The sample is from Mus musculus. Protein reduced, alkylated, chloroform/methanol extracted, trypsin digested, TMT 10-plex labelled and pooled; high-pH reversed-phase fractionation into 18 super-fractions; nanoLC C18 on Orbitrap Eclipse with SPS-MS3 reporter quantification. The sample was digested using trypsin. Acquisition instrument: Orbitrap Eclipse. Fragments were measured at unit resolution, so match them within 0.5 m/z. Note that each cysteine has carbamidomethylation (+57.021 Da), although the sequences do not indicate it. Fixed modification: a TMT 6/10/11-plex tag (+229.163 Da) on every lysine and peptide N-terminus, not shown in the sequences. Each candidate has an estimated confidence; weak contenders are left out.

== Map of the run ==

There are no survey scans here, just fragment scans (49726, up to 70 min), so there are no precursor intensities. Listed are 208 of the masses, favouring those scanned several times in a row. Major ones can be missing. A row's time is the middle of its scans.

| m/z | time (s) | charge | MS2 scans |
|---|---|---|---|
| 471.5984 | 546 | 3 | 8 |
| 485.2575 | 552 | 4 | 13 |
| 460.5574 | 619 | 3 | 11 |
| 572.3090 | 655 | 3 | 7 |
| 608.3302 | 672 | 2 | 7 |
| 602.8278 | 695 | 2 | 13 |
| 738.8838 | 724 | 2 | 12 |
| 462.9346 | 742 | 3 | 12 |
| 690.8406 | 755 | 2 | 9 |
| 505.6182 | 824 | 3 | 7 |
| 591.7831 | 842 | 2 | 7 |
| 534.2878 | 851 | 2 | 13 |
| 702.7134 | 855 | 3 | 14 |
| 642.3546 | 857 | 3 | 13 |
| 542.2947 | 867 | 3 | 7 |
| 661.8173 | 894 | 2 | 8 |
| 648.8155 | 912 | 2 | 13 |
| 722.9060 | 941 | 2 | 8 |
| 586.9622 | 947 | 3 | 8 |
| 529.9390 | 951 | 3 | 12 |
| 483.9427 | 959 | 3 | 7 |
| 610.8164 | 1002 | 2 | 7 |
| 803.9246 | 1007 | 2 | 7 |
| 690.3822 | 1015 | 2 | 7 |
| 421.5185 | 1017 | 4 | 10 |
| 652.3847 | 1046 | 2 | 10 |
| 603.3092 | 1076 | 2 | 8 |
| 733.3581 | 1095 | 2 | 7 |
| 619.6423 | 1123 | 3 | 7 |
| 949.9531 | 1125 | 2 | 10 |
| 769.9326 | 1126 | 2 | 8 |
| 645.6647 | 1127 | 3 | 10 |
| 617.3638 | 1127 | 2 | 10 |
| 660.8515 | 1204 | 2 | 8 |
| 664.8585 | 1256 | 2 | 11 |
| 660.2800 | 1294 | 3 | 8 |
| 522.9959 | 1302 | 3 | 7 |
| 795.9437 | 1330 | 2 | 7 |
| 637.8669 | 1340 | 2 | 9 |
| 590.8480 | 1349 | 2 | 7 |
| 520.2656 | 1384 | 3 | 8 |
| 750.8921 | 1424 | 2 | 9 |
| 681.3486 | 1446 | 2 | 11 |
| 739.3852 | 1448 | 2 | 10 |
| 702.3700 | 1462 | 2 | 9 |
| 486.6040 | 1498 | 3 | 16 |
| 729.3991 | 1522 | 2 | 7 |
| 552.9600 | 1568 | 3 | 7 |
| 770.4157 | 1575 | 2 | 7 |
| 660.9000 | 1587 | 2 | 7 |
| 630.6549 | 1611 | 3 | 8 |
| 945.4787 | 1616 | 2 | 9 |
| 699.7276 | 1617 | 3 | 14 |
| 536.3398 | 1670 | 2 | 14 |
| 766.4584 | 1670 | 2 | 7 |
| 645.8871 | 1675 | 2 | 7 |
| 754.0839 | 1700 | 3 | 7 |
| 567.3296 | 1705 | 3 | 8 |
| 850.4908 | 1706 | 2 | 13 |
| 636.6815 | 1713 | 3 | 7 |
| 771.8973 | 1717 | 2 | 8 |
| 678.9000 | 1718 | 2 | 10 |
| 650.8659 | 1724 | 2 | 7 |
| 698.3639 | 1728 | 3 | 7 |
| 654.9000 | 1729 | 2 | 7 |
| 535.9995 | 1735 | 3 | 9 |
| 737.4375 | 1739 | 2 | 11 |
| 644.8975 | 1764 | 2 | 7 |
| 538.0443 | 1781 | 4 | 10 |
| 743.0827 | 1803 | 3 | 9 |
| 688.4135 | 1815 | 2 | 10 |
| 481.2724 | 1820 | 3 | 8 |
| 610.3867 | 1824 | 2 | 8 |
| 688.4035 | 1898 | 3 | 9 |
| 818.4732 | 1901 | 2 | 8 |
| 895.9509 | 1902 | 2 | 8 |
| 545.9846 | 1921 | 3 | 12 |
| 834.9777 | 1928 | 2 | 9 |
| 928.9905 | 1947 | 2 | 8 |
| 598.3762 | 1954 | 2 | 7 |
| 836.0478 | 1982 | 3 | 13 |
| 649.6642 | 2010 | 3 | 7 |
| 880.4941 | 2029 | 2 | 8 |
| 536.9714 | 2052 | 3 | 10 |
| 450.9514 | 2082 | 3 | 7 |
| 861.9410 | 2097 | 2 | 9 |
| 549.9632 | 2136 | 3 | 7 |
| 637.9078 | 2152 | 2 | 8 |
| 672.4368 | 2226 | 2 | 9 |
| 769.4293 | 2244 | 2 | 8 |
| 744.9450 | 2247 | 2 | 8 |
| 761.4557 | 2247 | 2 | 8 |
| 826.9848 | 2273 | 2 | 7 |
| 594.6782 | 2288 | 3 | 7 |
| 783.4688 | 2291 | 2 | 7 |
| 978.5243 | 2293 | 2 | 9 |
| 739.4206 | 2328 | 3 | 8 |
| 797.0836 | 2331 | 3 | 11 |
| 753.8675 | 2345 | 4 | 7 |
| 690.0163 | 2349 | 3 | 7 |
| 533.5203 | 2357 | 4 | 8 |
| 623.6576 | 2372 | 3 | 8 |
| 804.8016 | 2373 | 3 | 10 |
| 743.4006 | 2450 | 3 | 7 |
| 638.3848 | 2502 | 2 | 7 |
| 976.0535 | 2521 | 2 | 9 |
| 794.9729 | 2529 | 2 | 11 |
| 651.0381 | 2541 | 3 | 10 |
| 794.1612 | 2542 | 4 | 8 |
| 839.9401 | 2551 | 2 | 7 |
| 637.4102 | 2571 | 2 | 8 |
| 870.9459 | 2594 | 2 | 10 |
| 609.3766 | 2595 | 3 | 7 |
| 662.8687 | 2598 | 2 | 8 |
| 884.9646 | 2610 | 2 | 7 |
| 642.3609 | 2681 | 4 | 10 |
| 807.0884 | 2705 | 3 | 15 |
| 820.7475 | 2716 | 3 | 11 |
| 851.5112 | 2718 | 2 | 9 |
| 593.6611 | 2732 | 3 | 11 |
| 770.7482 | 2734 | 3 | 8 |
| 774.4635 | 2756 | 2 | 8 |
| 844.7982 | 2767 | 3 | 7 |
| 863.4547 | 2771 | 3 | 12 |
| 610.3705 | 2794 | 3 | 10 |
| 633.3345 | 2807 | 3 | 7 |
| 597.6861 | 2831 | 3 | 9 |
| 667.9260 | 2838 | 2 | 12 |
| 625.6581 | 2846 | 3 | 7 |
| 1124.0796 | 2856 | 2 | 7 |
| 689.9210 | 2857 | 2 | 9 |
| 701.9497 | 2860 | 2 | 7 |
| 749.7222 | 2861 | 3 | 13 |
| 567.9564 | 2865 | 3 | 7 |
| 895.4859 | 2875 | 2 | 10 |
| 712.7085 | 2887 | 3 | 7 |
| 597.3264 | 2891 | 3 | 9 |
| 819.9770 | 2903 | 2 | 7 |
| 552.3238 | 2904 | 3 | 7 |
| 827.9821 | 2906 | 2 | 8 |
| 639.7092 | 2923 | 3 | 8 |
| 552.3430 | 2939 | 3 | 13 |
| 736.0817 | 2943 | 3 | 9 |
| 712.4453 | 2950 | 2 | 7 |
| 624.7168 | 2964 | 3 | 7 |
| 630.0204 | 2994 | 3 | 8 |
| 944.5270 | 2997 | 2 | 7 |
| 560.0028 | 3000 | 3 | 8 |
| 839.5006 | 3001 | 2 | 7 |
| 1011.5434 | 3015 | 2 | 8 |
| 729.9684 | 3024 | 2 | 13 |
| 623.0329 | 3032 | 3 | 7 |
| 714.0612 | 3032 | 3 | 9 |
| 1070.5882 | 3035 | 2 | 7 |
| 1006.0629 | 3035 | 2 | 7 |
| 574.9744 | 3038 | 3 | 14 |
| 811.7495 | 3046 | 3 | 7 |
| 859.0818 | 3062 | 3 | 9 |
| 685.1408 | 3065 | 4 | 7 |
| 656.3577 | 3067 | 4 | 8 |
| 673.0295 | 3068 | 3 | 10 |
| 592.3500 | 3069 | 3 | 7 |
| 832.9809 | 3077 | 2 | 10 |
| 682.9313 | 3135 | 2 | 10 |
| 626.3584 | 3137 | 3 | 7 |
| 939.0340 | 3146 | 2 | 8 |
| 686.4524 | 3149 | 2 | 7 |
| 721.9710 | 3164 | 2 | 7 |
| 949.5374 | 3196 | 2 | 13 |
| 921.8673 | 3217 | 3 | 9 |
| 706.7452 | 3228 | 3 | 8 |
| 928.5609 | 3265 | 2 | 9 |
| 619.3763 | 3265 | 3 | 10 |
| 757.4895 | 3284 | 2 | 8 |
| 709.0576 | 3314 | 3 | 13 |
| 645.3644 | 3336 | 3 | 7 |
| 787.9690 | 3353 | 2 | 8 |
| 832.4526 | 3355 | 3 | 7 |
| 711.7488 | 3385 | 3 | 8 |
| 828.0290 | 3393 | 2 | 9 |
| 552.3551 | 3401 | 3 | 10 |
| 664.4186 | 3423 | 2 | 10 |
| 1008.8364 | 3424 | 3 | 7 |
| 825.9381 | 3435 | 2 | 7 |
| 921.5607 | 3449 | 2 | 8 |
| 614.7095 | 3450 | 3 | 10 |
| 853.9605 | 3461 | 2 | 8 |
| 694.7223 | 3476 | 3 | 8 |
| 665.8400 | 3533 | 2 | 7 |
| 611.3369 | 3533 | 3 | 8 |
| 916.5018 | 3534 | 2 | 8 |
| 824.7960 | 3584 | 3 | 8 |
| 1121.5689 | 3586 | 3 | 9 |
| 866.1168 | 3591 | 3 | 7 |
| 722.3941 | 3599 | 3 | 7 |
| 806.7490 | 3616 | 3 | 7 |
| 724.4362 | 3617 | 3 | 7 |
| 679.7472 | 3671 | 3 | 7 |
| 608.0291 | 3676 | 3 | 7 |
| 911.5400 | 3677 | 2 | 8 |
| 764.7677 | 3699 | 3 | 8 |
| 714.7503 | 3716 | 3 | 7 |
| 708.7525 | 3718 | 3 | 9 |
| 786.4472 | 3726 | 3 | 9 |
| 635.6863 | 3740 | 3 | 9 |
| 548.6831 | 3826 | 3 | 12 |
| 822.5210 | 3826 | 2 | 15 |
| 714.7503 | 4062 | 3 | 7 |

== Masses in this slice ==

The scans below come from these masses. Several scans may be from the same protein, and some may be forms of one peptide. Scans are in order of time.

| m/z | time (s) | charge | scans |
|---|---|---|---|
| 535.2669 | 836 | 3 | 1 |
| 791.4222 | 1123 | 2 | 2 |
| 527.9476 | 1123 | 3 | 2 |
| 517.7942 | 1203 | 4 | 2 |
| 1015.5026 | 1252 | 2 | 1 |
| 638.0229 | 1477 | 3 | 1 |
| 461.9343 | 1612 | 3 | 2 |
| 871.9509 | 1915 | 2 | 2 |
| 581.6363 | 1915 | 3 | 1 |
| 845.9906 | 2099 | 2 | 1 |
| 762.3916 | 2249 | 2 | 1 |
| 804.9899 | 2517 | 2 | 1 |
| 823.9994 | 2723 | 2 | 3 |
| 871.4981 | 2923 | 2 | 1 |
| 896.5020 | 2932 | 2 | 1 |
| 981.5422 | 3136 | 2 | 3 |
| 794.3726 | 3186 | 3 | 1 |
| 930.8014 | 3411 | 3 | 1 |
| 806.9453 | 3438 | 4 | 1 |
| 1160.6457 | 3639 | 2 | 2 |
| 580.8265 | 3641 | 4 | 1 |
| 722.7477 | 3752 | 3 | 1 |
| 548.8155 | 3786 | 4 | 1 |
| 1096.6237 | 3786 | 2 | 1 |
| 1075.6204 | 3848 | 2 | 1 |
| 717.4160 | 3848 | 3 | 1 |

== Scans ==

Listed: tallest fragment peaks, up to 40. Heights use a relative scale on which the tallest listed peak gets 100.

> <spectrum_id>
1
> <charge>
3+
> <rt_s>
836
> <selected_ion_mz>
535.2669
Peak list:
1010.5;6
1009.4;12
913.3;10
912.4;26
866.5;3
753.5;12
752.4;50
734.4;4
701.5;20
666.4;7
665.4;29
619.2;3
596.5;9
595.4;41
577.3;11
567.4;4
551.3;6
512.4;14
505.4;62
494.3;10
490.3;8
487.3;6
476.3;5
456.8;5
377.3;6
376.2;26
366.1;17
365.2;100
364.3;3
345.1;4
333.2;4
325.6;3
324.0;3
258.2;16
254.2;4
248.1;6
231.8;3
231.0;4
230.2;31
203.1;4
Fragment matches:
  376.2 y1
  665.4 y3
  333.2 y3²⁺
  752.4 y4
  912.4 y5
  456.8 y5²⁺
  1009.4 y6
  595.4 b3
  487.3 y2-H2O
  734.4 y4-H2O
  577.3 b3-H2O
  567.4 a3
  505.4 y6²⁺ or y2
  377.3 y1+i
  596.5 b3+i
  666.4 y3+i
  753.5 y4+i
  913.3 y5+i
  1010.5 y6+i
Candidate: TTYPCSCEK 0.98
Source protein: CD82 antigen (Cd82, P40237)

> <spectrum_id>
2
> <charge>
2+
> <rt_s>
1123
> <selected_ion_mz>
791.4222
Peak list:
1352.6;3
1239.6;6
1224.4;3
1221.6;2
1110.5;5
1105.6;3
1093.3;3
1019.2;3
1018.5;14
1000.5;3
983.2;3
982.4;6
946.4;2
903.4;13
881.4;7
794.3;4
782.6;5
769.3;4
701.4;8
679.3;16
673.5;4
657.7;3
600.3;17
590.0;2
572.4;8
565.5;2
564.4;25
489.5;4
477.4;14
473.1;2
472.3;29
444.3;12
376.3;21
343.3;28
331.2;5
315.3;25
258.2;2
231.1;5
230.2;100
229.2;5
Fragment matches:
  376.3 y1
  477.4 y2
  564.4 y3
  679.3 y4
  794.3 y5
  881.4 y6
  982.4 y7
  1110.5 y8
  1239.6 y9
  343.3 b1
  472.3 b2
  600.3 b3
  701.4 b4
  903.4 b6
  1018.5 b7
  1105.6 b8
  1221.6 y9-H2O
  1000.5 b7-H2O
  315.3 a1
  444.3 a2
  572.4 a3
  782.6 prec-H2O²⁺
  473.1 b2+i
  565.5 y3+i
Candidate: LEQTSDDSTK 0.99
Source protein: 5'-nucleotidase (Nt5e, Q61503)

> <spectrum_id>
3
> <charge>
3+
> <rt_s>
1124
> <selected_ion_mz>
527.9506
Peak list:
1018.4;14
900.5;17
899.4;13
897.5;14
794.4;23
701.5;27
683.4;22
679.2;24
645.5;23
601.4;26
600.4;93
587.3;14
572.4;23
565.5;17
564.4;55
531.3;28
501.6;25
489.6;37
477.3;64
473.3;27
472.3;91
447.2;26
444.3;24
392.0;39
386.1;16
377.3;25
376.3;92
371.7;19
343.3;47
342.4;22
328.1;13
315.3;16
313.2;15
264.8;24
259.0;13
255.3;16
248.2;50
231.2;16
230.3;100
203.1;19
The same neutral mass as scan 2, at another charge and at about the same time. The peaks in common include scan 2's b2, b3, b4, b7, y1, y2, y3 and y5.
Fragment matches:
  376.3 y1
  477.3 y2
  564.4 y3
  794.4 y5
  343.3 b1
  472.3 b2
  600.4 b3
  701.5 b4
  1018.4 b7
  683.4 b4-H2O
  315.3 a1
  444.3 a2
  572.4 a3
  377.3 y1+i
  473.3 b2+i
  565.5 y3+i
  601.4 b3+i
Candidate: LEQTSDDSTK 0.99
Source protein: 5'-nucleotidase (Nt5e, Q61503)

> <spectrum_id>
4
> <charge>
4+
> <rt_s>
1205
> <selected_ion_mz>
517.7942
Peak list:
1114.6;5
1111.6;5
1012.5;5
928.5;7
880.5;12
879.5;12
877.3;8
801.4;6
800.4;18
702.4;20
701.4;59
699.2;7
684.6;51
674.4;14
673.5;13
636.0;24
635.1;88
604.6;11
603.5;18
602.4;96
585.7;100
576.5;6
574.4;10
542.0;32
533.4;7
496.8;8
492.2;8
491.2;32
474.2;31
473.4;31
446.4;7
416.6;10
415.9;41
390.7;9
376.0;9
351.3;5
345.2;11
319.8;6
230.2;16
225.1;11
Fragment matches:
  415.9 y5²⁺
  473.4 y6²⁺
  542.0 y7²⁺
  585.7 y8²⁺
  390.7 y8³⁺
  635.1 y9²⁺
  684.6 y10²⁺
  345.2 b1
  474.2 b2
  602.4 b3
  701.4 b4
  351.3 b4²⁺
  800.4 b5
  928.5 y6-NH3
  576.5 y8-H2O²⁺
  574.4 a3
  603.5 b3+i
  702.4 b4+i
  801.4 b5+i
Candidate: DEQVVVSHDANLKR 0.99
Source protein: Lysophospholipase D GDPD1 (Gdpd1, Q9CRY7)

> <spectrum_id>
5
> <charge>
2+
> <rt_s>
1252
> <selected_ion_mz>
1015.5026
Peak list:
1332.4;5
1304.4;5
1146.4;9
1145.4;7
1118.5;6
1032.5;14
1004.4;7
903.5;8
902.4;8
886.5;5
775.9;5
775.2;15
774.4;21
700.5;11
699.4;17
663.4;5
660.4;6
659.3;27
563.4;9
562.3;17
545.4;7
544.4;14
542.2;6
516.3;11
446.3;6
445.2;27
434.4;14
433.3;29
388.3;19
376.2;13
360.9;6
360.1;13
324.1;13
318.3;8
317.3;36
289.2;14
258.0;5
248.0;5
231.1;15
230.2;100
Fragment matches:
  376.2 y1
  433.3 y2
  562.3 y3
  699.4 y4
  317.3 b1
  388.3 b2
  445.2 b3
  544.4 b4
  659.3 b5
  774.4 b6
  902.4 b7
  1145.4 b9
  289.2 a1
  360.1 a2
  516.3 a4
  446.3 b3+i
  660.4 b5+i
Candidate: SAGVDDQENWHEGK 0.99
Source protein: Cytosol aminopeptidase (Lap3, Q9CPY7)

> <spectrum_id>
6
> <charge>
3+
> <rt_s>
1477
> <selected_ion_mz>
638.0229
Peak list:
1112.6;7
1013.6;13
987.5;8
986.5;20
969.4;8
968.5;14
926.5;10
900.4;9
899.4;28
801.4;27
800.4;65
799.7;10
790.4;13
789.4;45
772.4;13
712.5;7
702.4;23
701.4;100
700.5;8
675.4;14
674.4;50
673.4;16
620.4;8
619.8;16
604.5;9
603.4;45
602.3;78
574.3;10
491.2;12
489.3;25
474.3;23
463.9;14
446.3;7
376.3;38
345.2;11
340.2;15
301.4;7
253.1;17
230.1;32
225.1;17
Compared with scan 4, the neutral mass is about 156.10 Da lighter. Recurring here: that scan's b1, b2, b3, b4 and b5. Shifted by that mass, divided by the ion's charge: that scan's y7²⁺ to 463.9 (y6²⁺ here).
Fragment matches:
  376.3 y1
  489.3 y2
  603.4 y3
  674.4 y4
  789.4 y5
  926.5 y6
  463.9 y6²⁺
  1013.6 y7
  1112.6 y8
  345.2 b1
  474.3 b2
  602.3 b3
  701.4 b4
  800.4 b5
  899.4 b6
  986.5 b7
  619.8 b9²⁺
  712.5 b11²⁺
  968.5 b7-H2O
  446.3 a2
  574.3 a3
  772.4 y5-NH3 or a5
  604.5 y3+i
  675.4 y4+i
  702.4 b4+i
  790.4 y5+i
  801.4 b5+i
  900.4 b6+i
  969.4 b7-H2O+i
  987.5 b7+i
Candidate: DEQVVVSHDANLK 0.99
Source protein: Lysophospholipase D GDPD1 (Gdpd1, Q9CRY7)

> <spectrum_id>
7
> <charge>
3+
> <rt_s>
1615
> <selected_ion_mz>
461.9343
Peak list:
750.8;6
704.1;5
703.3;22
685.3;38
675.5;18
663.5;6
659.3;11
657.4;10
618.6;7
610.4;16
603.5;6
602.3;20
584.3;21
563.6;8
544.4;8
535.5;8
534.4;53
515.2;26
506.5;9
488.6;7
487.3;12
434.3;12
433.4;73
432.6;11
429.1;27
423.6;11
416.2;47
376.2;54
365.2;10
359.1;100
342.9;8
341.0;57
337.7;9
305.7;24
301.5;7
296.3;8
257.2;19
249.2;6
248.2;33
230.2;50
Fragment matches:
  376.2 y1
  433.4 y2
  534.4 y3
  341.0 y4²⁺
  416.2 b2
  515.2 b3
  602.3 b4
  301.5 b4²⁺
  703.3 b5
  584.3 b4-H2O
  685.3 b5-H2O
  487.3 a3
  434.3 y2+i
  535.5 y3+i
Candidate: GEVSTFTGK 0.99
Source protein: Malectin (Mlec, Q6ZQI3)

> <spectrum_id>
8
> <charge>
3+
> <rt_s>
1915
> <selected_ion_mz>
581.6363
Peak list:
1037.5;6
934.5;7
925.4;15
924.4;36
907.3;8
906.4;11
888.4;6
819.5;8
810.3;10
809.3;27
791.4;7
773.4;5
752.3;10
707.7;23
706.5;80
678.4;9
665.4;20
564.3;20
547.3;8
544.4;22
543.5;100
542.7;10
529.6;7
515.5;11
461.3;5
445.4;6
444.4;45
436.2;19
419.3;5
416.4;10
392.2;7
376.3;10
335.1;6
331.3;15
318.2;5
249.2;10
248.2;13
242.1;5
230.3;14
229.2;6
Fragment matches:
  335.1 y2
  436.2 y3
  564.3 y4
  665.4 y5
  752.3 y6
  809.3 y7
  924.4 y8
  1037.5 y9
  331.3 b1
  444.4 b2
  543.5 b3
  706.5 b4
  819.5 b5
  934.5 b6
  318.2 y2-NH3
  547.3 y4-NH3
  791.4 y7-H2O
  906.4 y8-H2O
  416.4 a2
  515.5 a3
  445.4 b2+i
  544.4 b3+i
  810.3 y7+i
  925.4 y8+i
Candidate: TIVYLDGSTQTCR 0.99
Source protein: 5'-nucleotidase (Nt5e, Q61503)

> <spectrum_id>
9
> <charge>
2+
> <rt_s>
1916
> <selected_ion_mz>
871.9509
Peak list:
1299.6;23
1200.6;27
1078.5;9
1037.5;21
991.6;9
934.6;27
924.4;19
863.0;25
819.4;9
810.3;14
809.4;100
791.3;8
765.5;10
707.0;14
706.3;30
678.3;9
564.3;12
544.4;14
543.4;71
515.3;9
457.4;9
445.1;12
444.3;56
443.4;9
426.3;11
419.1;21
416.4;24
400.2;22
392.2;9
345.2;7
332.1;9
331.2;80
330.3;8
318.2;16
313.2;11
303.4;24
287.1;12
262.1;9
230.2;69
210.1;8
Same neutral mass as scan 8, in a different charge state and at about the same time. Recurring here: that scan's b3, b4, b5, b6, y4, y7, y8 and y9.
Fragment matches:
  564.3 y4
  809.4 y7
  924.4 y8
  1037.5 y9
  1200.6 y10
  1299.6 y11
  707.0 y12²⁺
  331.2 b1
  444.3 b2
  543.4 b3
  706.3 b4
  819.4 b5
  934.6 b6
  991.6 b7
  1078.5 b8
  318.2 y2-NH3
  419.1 y3-NH3
  791.3 y7-H2O
  426.3 b2-H2O
  303.4 a1
  416.4 a2
  515.3 a3
  863.0 prec-H2O²⁺
  445.1 b2+i
  544.4 b3+i
  810.3 y7+i
Candidate: TIVYLDGSTQTCR 0.99
Source protein: 5'-nucleotidase (Nt5e, Q61503)

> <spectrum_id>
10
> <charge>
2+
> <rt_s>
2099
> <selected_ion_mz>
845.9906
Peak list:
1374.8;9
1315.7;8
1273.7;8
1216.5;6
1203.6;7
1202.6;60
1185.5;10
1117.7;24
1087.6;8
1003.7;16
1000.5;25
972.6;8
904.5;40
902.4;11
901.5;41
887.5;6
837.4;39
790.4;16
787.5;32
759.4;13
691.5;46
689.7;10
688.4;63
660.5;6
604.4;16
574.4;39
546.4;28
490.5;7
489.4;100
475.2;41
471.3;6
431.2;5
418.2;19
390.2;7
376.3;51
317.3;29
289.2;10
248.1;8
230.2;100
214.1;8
Fragment matches:
  376.3 y1
  489.4 y2
  604.4 y3
  691.5 y4
  790.4 y5
  904.5 y6
  1003.7 y7
  1117.7 y8
  1273.7 y10
  1374.8 y11
  317.3 b1
  418.2 b2
  475.2 b3
  574.4 b4
  688.4 b5
  787.5 b6
  901.5 b7
  1000.5 b8
  1087.6 b9
  1202.6 b10
  1315.7 b11
  471.3 y2-H2O
  887.5 y6-NH3
  1185.5 b10-NH3
  289.2 a1
  390.2 a2
  546.4 a4
  660.5 a5
  759.4 a6
  972.6 a8
  837.4 prec-H2O²⁺
  490.5 y2+i
  902.4 b7+i
  1203.6 b10+i
Candidate: STGVNVNVSDLK 0.99
Source protein: Lysophospholipase D GDPD1 (Gdpd1, Q9CRY7)

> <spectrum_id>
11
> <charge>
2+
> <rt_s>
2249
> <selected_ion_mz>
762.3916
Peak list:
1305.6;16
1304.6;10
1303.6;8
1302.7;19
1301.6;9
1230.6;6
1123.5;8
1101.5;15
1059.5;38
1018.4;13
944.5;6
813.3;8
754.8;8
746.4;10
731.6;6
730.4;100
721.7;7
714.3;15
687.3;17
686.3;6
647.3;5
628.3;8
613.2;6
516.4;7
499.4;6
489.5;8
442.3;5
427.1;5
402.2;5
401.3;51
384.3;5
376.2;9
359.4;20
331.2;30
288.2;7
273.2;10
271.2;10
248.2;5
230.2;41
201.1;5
Fragment matches:
  288.2 y2
  401.3 y3
  516.4 y4
  647.3 y5
  746.4 y6
  1018.4 y9
  359.4 b1
  1123.5 b8
  271.2 y2-NH3
  384.3 y3-NH3
  499.4 y4-NH3
  944.5 y8-NH3
  331.2 a1
  402.2 y3+i
Candidate: EM[Oxidation]GNTVMDIIR 0.99
Source protein: CD82 antigen (Cd82, P40237)

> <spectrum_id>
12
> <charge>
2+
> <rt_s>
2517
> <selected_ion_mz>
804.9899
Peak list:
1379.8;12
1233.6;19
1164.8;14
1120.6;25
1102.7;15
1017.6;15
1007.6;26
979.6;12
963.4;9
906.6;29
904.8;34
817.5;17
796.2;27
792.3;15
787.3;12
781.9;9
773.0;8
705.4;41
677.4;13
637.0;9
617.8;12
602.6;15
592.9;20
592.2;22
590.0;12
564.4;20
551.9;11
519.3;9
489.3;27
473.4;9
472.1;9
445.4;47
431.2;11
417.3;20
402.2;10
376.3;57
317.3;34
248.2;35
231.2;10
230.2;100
Fragment matches:
  376.3 y1
  489.3 y2
  602.6 y3
  817.5 y5
  904.8 y6
  1017.6 y7
  1164.8 y8
  317.3 b1
  445.4 b2
  592.2 b3
  705.4 b4
  792.3 b5
  906.6 b6
  1007.6 b7
  1120.6 b8
  1233.6 b9
  1102.7 b8-H2O
  417.3 a2
  564.4 a3
  677.4 a4
  796.2 prec-H2O²⁺
Candidate: SQFLSNTIIK 0.99
Source protein: 3 beta-hydroxysteroid dehydrogenase/Delta 5-->4-isomerase type 3 (Hsd3b3, P26150)

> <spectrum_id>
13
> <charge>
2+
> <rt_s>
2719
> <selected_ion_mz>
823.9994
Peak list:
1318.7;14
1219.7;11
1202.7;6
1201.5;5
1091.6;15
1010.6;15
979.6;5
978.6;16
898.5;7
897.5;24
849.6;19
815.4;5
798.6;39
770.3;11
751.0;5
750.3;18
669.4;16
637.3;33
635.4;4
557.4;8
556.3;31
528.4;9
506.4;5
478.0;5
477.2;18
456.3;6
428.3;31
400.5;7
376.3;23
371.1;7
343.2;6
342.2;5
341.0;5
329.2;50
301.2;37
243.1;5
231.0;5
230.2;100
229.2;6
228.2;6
Fragment matches:
  376.3 y1
  477.2 y2
  637.3 y3
  750.3 y4
  849.6 y5
  978.6 y6
  1091.6 y7
  1219.7 y8
  1318.7 y9
  329.2 b1
  428.3 b2
  556.3 b3
  669.4 b4
  798.6 b5
  897.5 b6
  1010.6 b7
  1202.7 y8-NH3
  301.2 a1
  528.4 a3
  557.4 b3+i
  898.5 b6+i
  979.6 y6+i
Candidate: VVQLEVLCTK 0.99
Source protein: 5'-nucleotidase (Nt5e, Q61503)

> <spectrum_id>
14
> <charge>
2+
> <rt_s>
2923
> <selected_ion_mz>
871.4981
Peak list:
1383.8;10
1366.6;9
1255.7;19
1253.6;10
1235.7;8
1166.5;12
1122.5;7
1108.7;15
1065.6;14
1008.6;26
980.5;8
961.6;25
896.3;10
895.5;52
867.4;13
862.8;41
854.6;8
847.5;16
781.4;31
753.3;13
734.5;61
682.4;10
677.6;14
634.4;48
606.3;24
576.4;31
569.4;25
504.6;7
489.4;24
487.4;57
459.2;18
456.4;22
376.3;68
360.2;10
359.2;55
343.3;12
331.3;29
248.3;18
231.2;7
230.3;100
Fragment matches:
  376.3 y1
  489.4 y2
  576.4 y3
  677.6 y4
  734.5 y5
  847.5 y6
  961.6 y7
  1108.7 y8
  1255.7 y9
  1383.8 y10
  359.2 b1
  487.4 b2
  634.4 b3
  781.4 b4
  895.5 b5
  1008.6 b6
  1065.6 b7
  1166.5 b8
  1253.6 b9
  1366.6 b10
  1235.7 b9-H2O
  331.3 a1
  459.2 a2
  606.3 a3
  753.3 a4
  862.8 prec-H2O²⁺
  360.2 b1+i
  896.3 b5+i
Candidate: EQFFNLGTSIK 0.99
Source protein: 3 beta-hydroxysteroid dehydrogenase/Delta 5-->4-isomerase type 3 (Hsd3b3, P26150)

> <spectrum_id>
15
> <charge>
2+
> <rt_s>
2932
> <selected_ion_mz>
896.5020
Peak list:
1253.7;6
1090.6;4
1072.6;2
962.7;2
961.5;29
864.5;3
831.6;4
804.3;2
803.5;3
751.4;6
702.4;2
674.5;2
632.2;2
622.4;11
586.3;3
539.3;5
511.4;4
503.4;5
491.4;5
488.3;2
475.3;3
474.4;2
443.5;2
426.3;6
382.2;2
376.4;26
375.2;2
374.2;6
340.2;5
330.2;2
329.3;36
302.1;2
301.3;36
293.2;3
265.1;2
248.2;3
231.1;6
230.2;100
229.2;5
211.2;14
Fragment matches:
  376.4 y1
  491.4 y2
  622.4 y3
  751.4 y4
  864.5 y5
  961.5 y6
  1090.6 y7
  1253.7 y8
  329.3 b1
  426.3 b2
  539.3 b3
  702.4 b4
  831.6 b5
  474.4 y2-NH3
  1072.6 y7-H2O
  301.3 a1
  511.4 a3
  674.5 a4
  803.5 a5
  962.7 y6+i
Candidate: VPIYEPLEMDK 0.99
Source protein: 5'-nucleotidase (Nt5e, Q61503)

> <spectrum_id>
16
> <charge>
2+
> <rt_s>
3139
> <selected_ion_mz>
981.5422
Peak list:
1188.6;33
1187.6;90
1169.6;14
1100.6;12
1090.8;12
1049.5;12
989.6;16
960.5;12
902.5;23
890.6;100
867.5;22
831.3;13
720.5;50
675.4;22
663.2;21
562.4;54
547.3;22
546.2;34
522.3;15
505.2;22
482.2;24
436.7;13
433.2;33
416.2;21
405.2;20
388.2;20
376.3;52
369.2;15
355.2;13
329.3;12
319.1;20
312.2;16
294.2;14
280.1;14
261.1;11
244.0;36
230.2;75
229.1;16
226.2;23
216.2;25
Fragment matches:
  376.3 y1
  675.4 b5
  831.3 b7
Candidate: GAGLFVGQAGTADPDK 0.90
Source protein: Collagen alpha-1(XVIII) chain (Col18a1, P39061)

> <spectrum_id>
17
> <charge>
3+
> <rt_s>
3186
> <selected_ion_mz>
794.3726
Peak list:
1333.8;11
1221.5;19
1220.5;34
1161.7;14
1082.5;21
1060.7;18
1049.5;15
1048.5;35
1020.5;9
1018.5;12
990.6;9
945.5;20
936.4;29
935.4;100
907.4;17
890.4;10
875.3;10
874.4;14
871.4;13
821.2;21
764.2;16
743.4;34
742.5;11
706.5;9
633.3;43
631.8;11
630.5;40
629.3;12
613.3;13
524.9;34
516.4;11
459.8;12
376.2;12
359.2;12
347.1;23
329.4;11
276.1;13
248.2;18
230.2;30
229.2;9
Fragment matches:
  516.4 y4
  630.5 y5
  743.4 y6
  874.4 y7
  945.5 y8
  1060.7 y9
  1220.5 y10
  1333.8 y11
  359.2 b1
  633.3 b3
  764.2 b4
  821.2 b5
  935.4 b6
  1048.5 b7
  524.9 b7²⁺
  1161.7 b8
  990.6 b15²⁺
  613.3 y5-NH3
  907.4 a6
  1020.5 a7
  936.4 b6+i
  1049.5 b7+i
  1221.5 y10+i
Candidate: ECNMGNLICDAMINNNLR 0.99
Source protein: 5'-nucleotidase (Nt5e, Q61503)

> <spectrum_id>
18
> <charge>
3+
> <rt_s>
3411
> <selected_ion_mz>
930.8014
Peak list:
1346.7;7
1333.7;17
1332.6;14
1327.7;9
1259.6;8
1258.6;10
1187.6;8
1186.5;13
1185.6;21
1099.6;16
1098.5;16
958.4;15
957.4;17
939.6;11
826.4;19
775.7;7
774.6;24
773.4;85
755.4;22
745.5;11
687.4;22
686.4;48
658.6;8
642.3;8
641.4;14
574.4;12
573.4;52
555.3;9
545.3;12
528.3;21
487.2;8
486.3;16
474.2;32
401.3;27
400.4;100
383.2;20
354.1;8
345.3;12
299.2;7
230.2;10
Fragment matches:
  400.4 y4
  528.3 y5
  641.4 y6
  826.4 y8
  1098.5 y11
  1185.6 y12
  1332.6 y13
  345.3 b1
  474.2 b2
  573.4 b3
  686.4 b4
  773.4 b5
  957.4 b7
  1258.6 b9
  383.2 y4-NH3
  555.3 b3-H2O
  755.4 b5-H2O
  939.6 b7-H2O
  1327.7 b10-H2O
  545.3 a3
  745.5 a5
  401.3 y4+i
  574.4 b3+i
  642.3 y6+i
  687.4 b4+i
  774.6 b5+i
  1186.5 y12+i
  1259.6 b9+i
Candidate: DEVLSPSWDSLFSGSQGQLQPGAR 0.99
Source protein: Collagen alpha-1(XVIII) chain (Col18a1, P39061)

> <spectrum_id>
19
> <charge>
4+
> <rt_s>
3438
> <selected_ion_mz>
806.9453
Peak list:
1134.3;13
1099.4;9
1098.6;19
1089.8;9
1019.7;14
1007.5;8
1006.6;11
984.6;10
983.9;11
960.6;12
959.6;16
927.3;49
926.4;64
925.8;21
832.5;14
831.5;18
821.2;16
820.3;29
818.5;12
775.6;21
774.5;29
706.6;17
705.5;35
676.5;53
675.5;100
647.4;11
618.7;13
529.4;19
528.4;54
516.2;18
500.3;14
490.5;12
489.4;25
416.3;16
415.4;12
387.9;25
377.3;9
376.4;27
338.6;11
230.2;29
Against scan 16, the neutral mass is about 1262.68 Da heavier. Shared peaks include scan 16's b5, b7 and y1.
Fragment matches:
  376.4 y1
  489.4 y2
  705.5 y4
  818.5 y5
  1006.6 y7
  820.3 y10²⁺
  926.4 y12²⁺
  983.9 y13²⁺
  415.4 b3
  528.4 b4
  675.5 b5
  774.5 b6
  387.9 b6²⁺
  831.5 b7
  416.3 b7²⁺
  959.6 b8
  377.3 y1+i
  529.4 b4+i
  676.5 b5+i
  706.6 y4+i
  960.6 b8+i
  1007.5 y7+i
Candidate: GAGLFVGQAGTADPDKFQGMISELK 0.99
Source protein: Collagen alpha-1(XVIII) chain (Col18a1, P39061)

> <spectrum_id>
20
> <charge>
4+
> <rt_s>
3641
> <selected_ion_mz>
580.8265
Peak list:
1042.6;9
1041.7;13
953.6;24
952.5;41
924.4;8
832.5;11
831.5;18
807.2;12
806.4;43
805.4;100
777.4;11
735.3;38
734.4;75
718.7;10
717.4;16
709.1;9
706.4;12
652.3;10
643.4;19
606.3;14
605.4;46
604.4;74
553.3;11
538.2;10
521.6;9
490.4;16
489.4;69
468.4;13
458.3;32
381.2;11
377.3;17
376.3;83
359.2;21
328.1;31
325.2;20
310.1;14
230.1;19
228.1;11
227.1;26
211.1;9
Fragment matches:
  376.3 y1
  489.4 y2
  604.4 y3
  717.4 y4
  831.5 y5
  1041.7 y7
  521.6 y7²⁺
  458.3 b2
  734.4 b4
  805.4 b5
  952.5 b6
  706.4 a4
  777.4 a5
  377.3 y1+i
  490.4 y2+i
  735.3 b4+i
  806.4 b5+i
  832.5 y5+i
  953.6 b6+i
  1042.6 y7+i
Candidate: EVFEAFPETPINIDIK 0.99
Source protein: Lysophospholipase D GDPD1 (Gdpd1, Q9CRY7)

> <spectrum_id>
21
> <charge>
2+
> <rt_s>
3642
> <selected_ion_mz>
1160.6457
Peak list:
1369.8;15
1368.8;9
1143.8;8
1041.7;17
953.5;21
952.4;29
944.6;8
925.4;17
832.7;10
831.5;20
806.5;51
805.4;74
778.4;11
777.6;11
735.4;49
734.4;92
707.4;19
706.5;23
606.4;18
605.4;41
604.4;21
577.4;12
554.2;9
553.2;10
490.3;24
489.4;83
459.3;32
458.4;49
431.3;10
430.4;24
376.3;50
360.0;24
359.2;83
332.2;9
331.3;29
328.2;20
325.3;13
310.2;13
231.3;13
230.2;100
Same neutral mass as scan 20, in a different charge state and at about the same time. Recurring here: that scan's b4, b5, b6, y1, y2, y3, y5 and y7.
Fragment matches:
  376.3 y1
  489.4 y2
  604.4 y3
  831.5 y5
  944.6 y6
  1041.7 y7
  1368.8 y10
  359.2 b1
  458.4 b2
  605.4 b3
  734.4 b4
  805.4 b5
  952.4 b6
  331.3 a1
  430.4 a2
  577.4 a3
  706.5 a4
  360.0 b1+i
  490.3 y2+i
  606.4 b3+i
  735.4 b4+i
  832.7 y5+i
  953.5 b6+i
Candidate: EVFEAFPETPINIDIK 0.99
Source protein: Lysophospholipase D GDPD1 (Gdpd1, Q9CRY7)

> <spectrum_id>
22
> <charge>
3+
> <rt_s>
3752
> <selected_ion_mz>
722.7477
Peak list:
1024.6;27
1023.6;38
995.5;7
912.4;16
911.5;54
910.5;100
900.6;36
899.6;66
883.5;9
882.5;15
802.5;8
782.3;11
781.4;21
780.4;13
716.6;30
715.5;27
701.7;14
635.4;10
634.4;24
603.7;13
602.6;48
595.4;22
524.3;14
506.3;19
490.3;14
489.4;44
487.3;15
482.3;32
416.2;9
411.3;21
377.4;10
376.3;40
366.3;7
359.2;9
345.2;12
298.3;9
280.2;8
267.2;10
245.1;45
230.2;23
Fragment matches:
  376.3 y1
  489.4 y2
  602.6 y3
  715.5 y4
  802.5 y5
  899.6 y6
  524.3 y7²⁺
  359.2 b1
  487.3 b2
  781.4 b4
  910.5 b5
  1023.6 b6
  882.5 a5
  995.5 a6
  634.4 b3 or b8²⁺
  377.4 y1+i
  490.3 y2+i
  603.7 y3+i
  782.3 b4+i
  900.6 y6+i
  911.5 b5+i
  1024.6 b6+i
Candidate: EQFFEIPM[Oxidation]PSIILK 0.99
Source protein: Lysophospholipase D GDPD1 (Gdpd1, Q9CRY7)

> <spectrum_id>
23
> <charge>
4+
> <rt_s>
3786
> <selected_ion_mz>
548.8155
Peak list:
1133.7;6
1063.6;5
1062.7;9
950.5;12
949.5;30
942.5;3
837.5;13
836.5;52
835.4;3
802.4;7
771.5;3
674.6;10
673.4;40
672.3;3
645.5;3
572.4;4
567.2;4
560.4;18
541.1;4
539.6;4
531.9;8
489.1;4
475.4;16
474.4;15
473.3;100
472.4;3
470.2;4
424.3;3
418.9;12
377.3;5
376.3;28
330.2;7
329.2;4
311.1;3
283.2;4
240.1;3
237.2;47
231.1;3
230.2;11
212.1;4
Fragment matches:
  376.3 y1
  473.3 y2
  237.2 y2²⁺
  572.4 y3
  802.4 y5
  329.2 b1
  560.4 b3
  673.4 b4
  836.5 b5
  418.9 b5²⁺
  949.5 b6
  475.4 b6²⁺
  1062.7 b7
  531.9 b7²⁺
  1133.7 b8
  377.3 y1+i
  474.4 y2+i
  674.6 b4+i
  837.5 b5+i
  950.5 b6+i
  1063.6 b7+i
Candidate: VCALYILAGTVDDVPK 0.99
Source protein: Malectin (Mlec, Q6ZQI3)

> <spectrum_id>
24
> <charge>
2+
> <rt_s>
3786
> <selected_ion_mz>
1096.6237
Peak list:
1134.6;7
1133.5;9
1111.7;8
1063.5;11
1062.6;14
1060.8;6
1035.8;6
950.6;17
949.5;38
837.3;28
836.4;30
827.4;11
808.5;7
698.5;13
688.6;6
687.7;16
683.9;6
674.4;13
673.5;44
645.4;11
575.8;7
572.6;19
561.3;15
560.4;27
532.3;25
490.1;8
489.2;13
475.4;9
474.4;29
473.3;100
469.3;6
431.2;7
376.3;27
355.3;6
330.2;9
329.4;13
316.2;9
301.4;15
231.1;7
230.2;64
Same neutral mass as scan 23, at another charge and at about the same time. The peaks in common include scan 23's b4, b5, b6, b7, b8, y1, y2 and y3.
Fragment matches:
  376.3 y1
  473.3 y2
  572.6 y3
  329.4 b1
  489.2 b2
  560.4 b3
  673.5 b4
  836.4 b5
  949.5 b6
  1062.6 b7
  1133.5 b8
  301.4 a1
  532.3 a3
  645.4 a4
  808.5 a5
  474.4 y2+i
  674.4 b4+i
  950.6 b6+i
  1063.5 b7+i
  1134.6 b8+i
Candidate: VCALYILAGTVDDVPK 0.99
Source protein: Malectin (Mlec, Q6ZQI3)

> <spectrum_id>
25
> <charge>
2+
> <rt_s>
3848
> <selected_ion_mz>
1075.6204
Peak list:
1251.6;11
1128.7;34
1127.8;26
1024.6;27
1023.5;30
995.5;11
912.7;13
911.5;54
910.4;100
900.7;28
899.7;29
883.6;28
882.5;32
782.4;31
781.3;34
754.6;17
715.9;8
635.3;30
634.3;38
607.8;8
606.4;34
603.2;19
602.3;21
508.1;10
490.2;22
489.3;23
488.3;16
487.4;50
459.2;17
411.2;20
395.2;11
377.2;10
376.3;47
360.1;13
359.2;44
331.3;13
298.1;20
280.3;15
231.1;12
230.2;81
Relative to scan 22, the neutral mass is about 16.00 Da lighter. The peaks in common include scan 22's b2, b4, b5, b6, y1, y2, y3 and y6.
Fragment matches:
  376.3 y1
  489.3 y2
  602.3 y3
  899.7 y6
  1127.8 y8
  359.2 b1
  487.4 b2
  634.3 b3
  781.3 b4
  910.4 b5
  1023.5 b6
  1251.6 b8
  331.3 a1
  459.2 a2
  606.4 a3
  995.5 a6
  882.5 y6-NH3 or a5
  360.1 b1+i
  377.2 y1+i
  488.3 b2+i
  911.5 b5+i
Candidate: EQFFEIPMPSIILK 0.99
Source protein: Lysophospholipase D GDPD1 (Gdpd1, Q9CRY7)

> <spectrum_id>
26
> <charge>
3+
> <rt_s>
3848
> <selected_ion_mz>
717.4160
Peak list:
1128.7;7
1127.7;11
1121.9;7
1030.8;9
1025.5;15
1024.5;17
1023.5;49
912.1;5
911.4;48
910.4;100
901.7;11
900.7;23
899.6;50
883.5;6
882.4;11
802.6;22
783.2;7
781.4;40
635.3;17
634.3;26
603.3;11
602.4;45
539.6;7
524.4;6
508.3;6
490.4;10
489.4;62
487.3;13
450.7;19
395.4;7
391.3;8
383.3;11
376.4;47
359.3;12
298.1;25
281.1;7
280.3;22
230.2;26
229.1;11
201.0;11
Same neutral mass as scan 25, at another charge and at about the same time. Shared peaks include scan 25's b4, b5, b6, y1, y2, y3, y6 and y8.
Fragment matches:
  376.4 y1
  489.4 y2
  602.4 y3
  802.6 y5
  899.6 y6
  1127.7 y8
  487.3 b2
  634.3 b3
  781.4 b4
  391.3 b4²⁺
  910.4 b5
  1023.5 b6
  359.3 b1 or y1-NH3
  490.4 y2+i
  603.3 y3+i
  900.7 y6+i
  911.4 b5+i
  1024.5 b6+i
  1128.7 y8+i
Candidate: EQFFEIPMPSIILK 0.99
Source protein: Lysophospholipase D GDPD1 (Gdpd1, Q9CRY7)

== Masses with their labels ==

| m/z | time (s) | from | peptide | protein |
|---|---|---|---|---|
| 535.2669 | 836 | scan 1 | TTYPCSCEK | Cd82 |
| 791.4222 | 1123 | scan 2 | LEQTSDDSTK | Nt5e |
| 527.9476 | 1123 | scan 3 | LEQTSDDSTK | Nt5e |
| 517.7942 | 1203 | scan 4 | DEQVVVSHDANLKR | Gdpd1 |
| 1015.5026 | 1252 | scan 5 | SAGVDDQENWHEGK | Lap3 |
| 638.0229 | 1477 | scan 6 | DEQVVVSHDANLK | Gdpd1 |
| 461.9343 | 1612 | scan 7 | GEVSTFTGK | Mlec |
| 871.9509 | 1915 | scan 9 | TIVYLDGSTQTCR | Nt5e |
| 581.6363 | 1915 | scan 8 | TIVYLDGSTQTCR | Nt5e |
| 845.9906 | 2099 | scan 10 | STGVNVNVSDLK | Gdpd1 |
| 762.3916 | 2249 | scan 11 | EM[Oxidation]GNTVMDIIR | Cd82 |
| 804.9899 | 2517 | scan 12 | SQFLSNTIIK | Hsd3b3 |
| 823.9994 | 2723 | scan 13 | VVQLEVLCTK | Nt5e |
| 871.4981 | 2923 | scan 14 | EQFFNLGTSIK | Hsd3b3 |
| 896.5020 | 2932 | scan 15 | VPIYEPLEMDK | Nt5e |
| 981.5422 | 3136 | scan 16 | GAGLFVGQAGTADPDK | Col18a1 |
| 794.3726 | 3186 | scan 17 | ECNMGNLICDAMINNNLR | Nt5e |
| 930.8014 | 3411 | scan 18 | DEVLSPSWDSLFSGSQGQLQPGAR | Col18a1 |
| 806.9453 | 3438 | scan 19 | GAGLFVGQAGTADPDKFQGMISELK | Col18a1 |
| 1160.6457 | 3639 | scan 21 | EVFEAFPETPINIDIK | Gdpd1 |
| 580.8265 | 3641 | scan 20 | EVFEAFPETPINIDIK | Gdpd1 |
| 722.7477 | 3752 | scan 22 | EQFFEIPM[Oxidation]PSIILK | Gdpd1 |
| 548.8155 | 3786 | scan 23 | VCALYILAGTVDDVPK | Mlec |
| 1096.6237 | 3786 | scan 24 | VCALYILAGTVDDVPK | Mlec |
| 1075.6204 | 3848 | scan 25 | EQFFEIPMPSIILK | Gdpd1 |
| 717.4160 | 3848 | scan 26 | EQFFEIPMPSIILK | Gdpd1 |

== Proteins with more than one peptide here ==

- Scans 1 and 11: 2 peptides of CD82 antigen (Cd82, P40237). These scans cover residues 116-126 and 170-178 of its 266 residues.
- Scans 2, 3, 8, 9, 13, 15 and 17: 5 peptides of 5'-nucleotidase (Nt5e, Q61503). These scans cover residues 43-52, 344-356, 359-376, 471-480 and 483-493 of its 576 residues.
- Scans 4, 6, 10, 20, 21, 22, 25 and 26: 5 peptides of Lysophospholipase D GDPD1 (Gdpd1, Q9CRY7). These scans cover residues 80-105, 138-153 and 224-237 of its 314 residues.
- Scans 7, 23 and 24: 2 peptides of Malectin (Mlec, Q6ZQI3). These scans cover residues 181-189 and 204-219 of its 291 residues.
- Scans 12 and 14: 2 peptides of 3 beta-hydroxysteroid dehydrogenase/Delta 5-->4-isomerase type 3 (Hsd3b3, P26150). These scans cover residues 45-55 and 195-204 of its 373 residues.
- Scans 16, 18 and 19: 3 peptides of Collagen alpha-1(XVIII) chain (Col18a1, P39061). These scans cover residues 651-675 and 1666-1689 of its 1774 residues.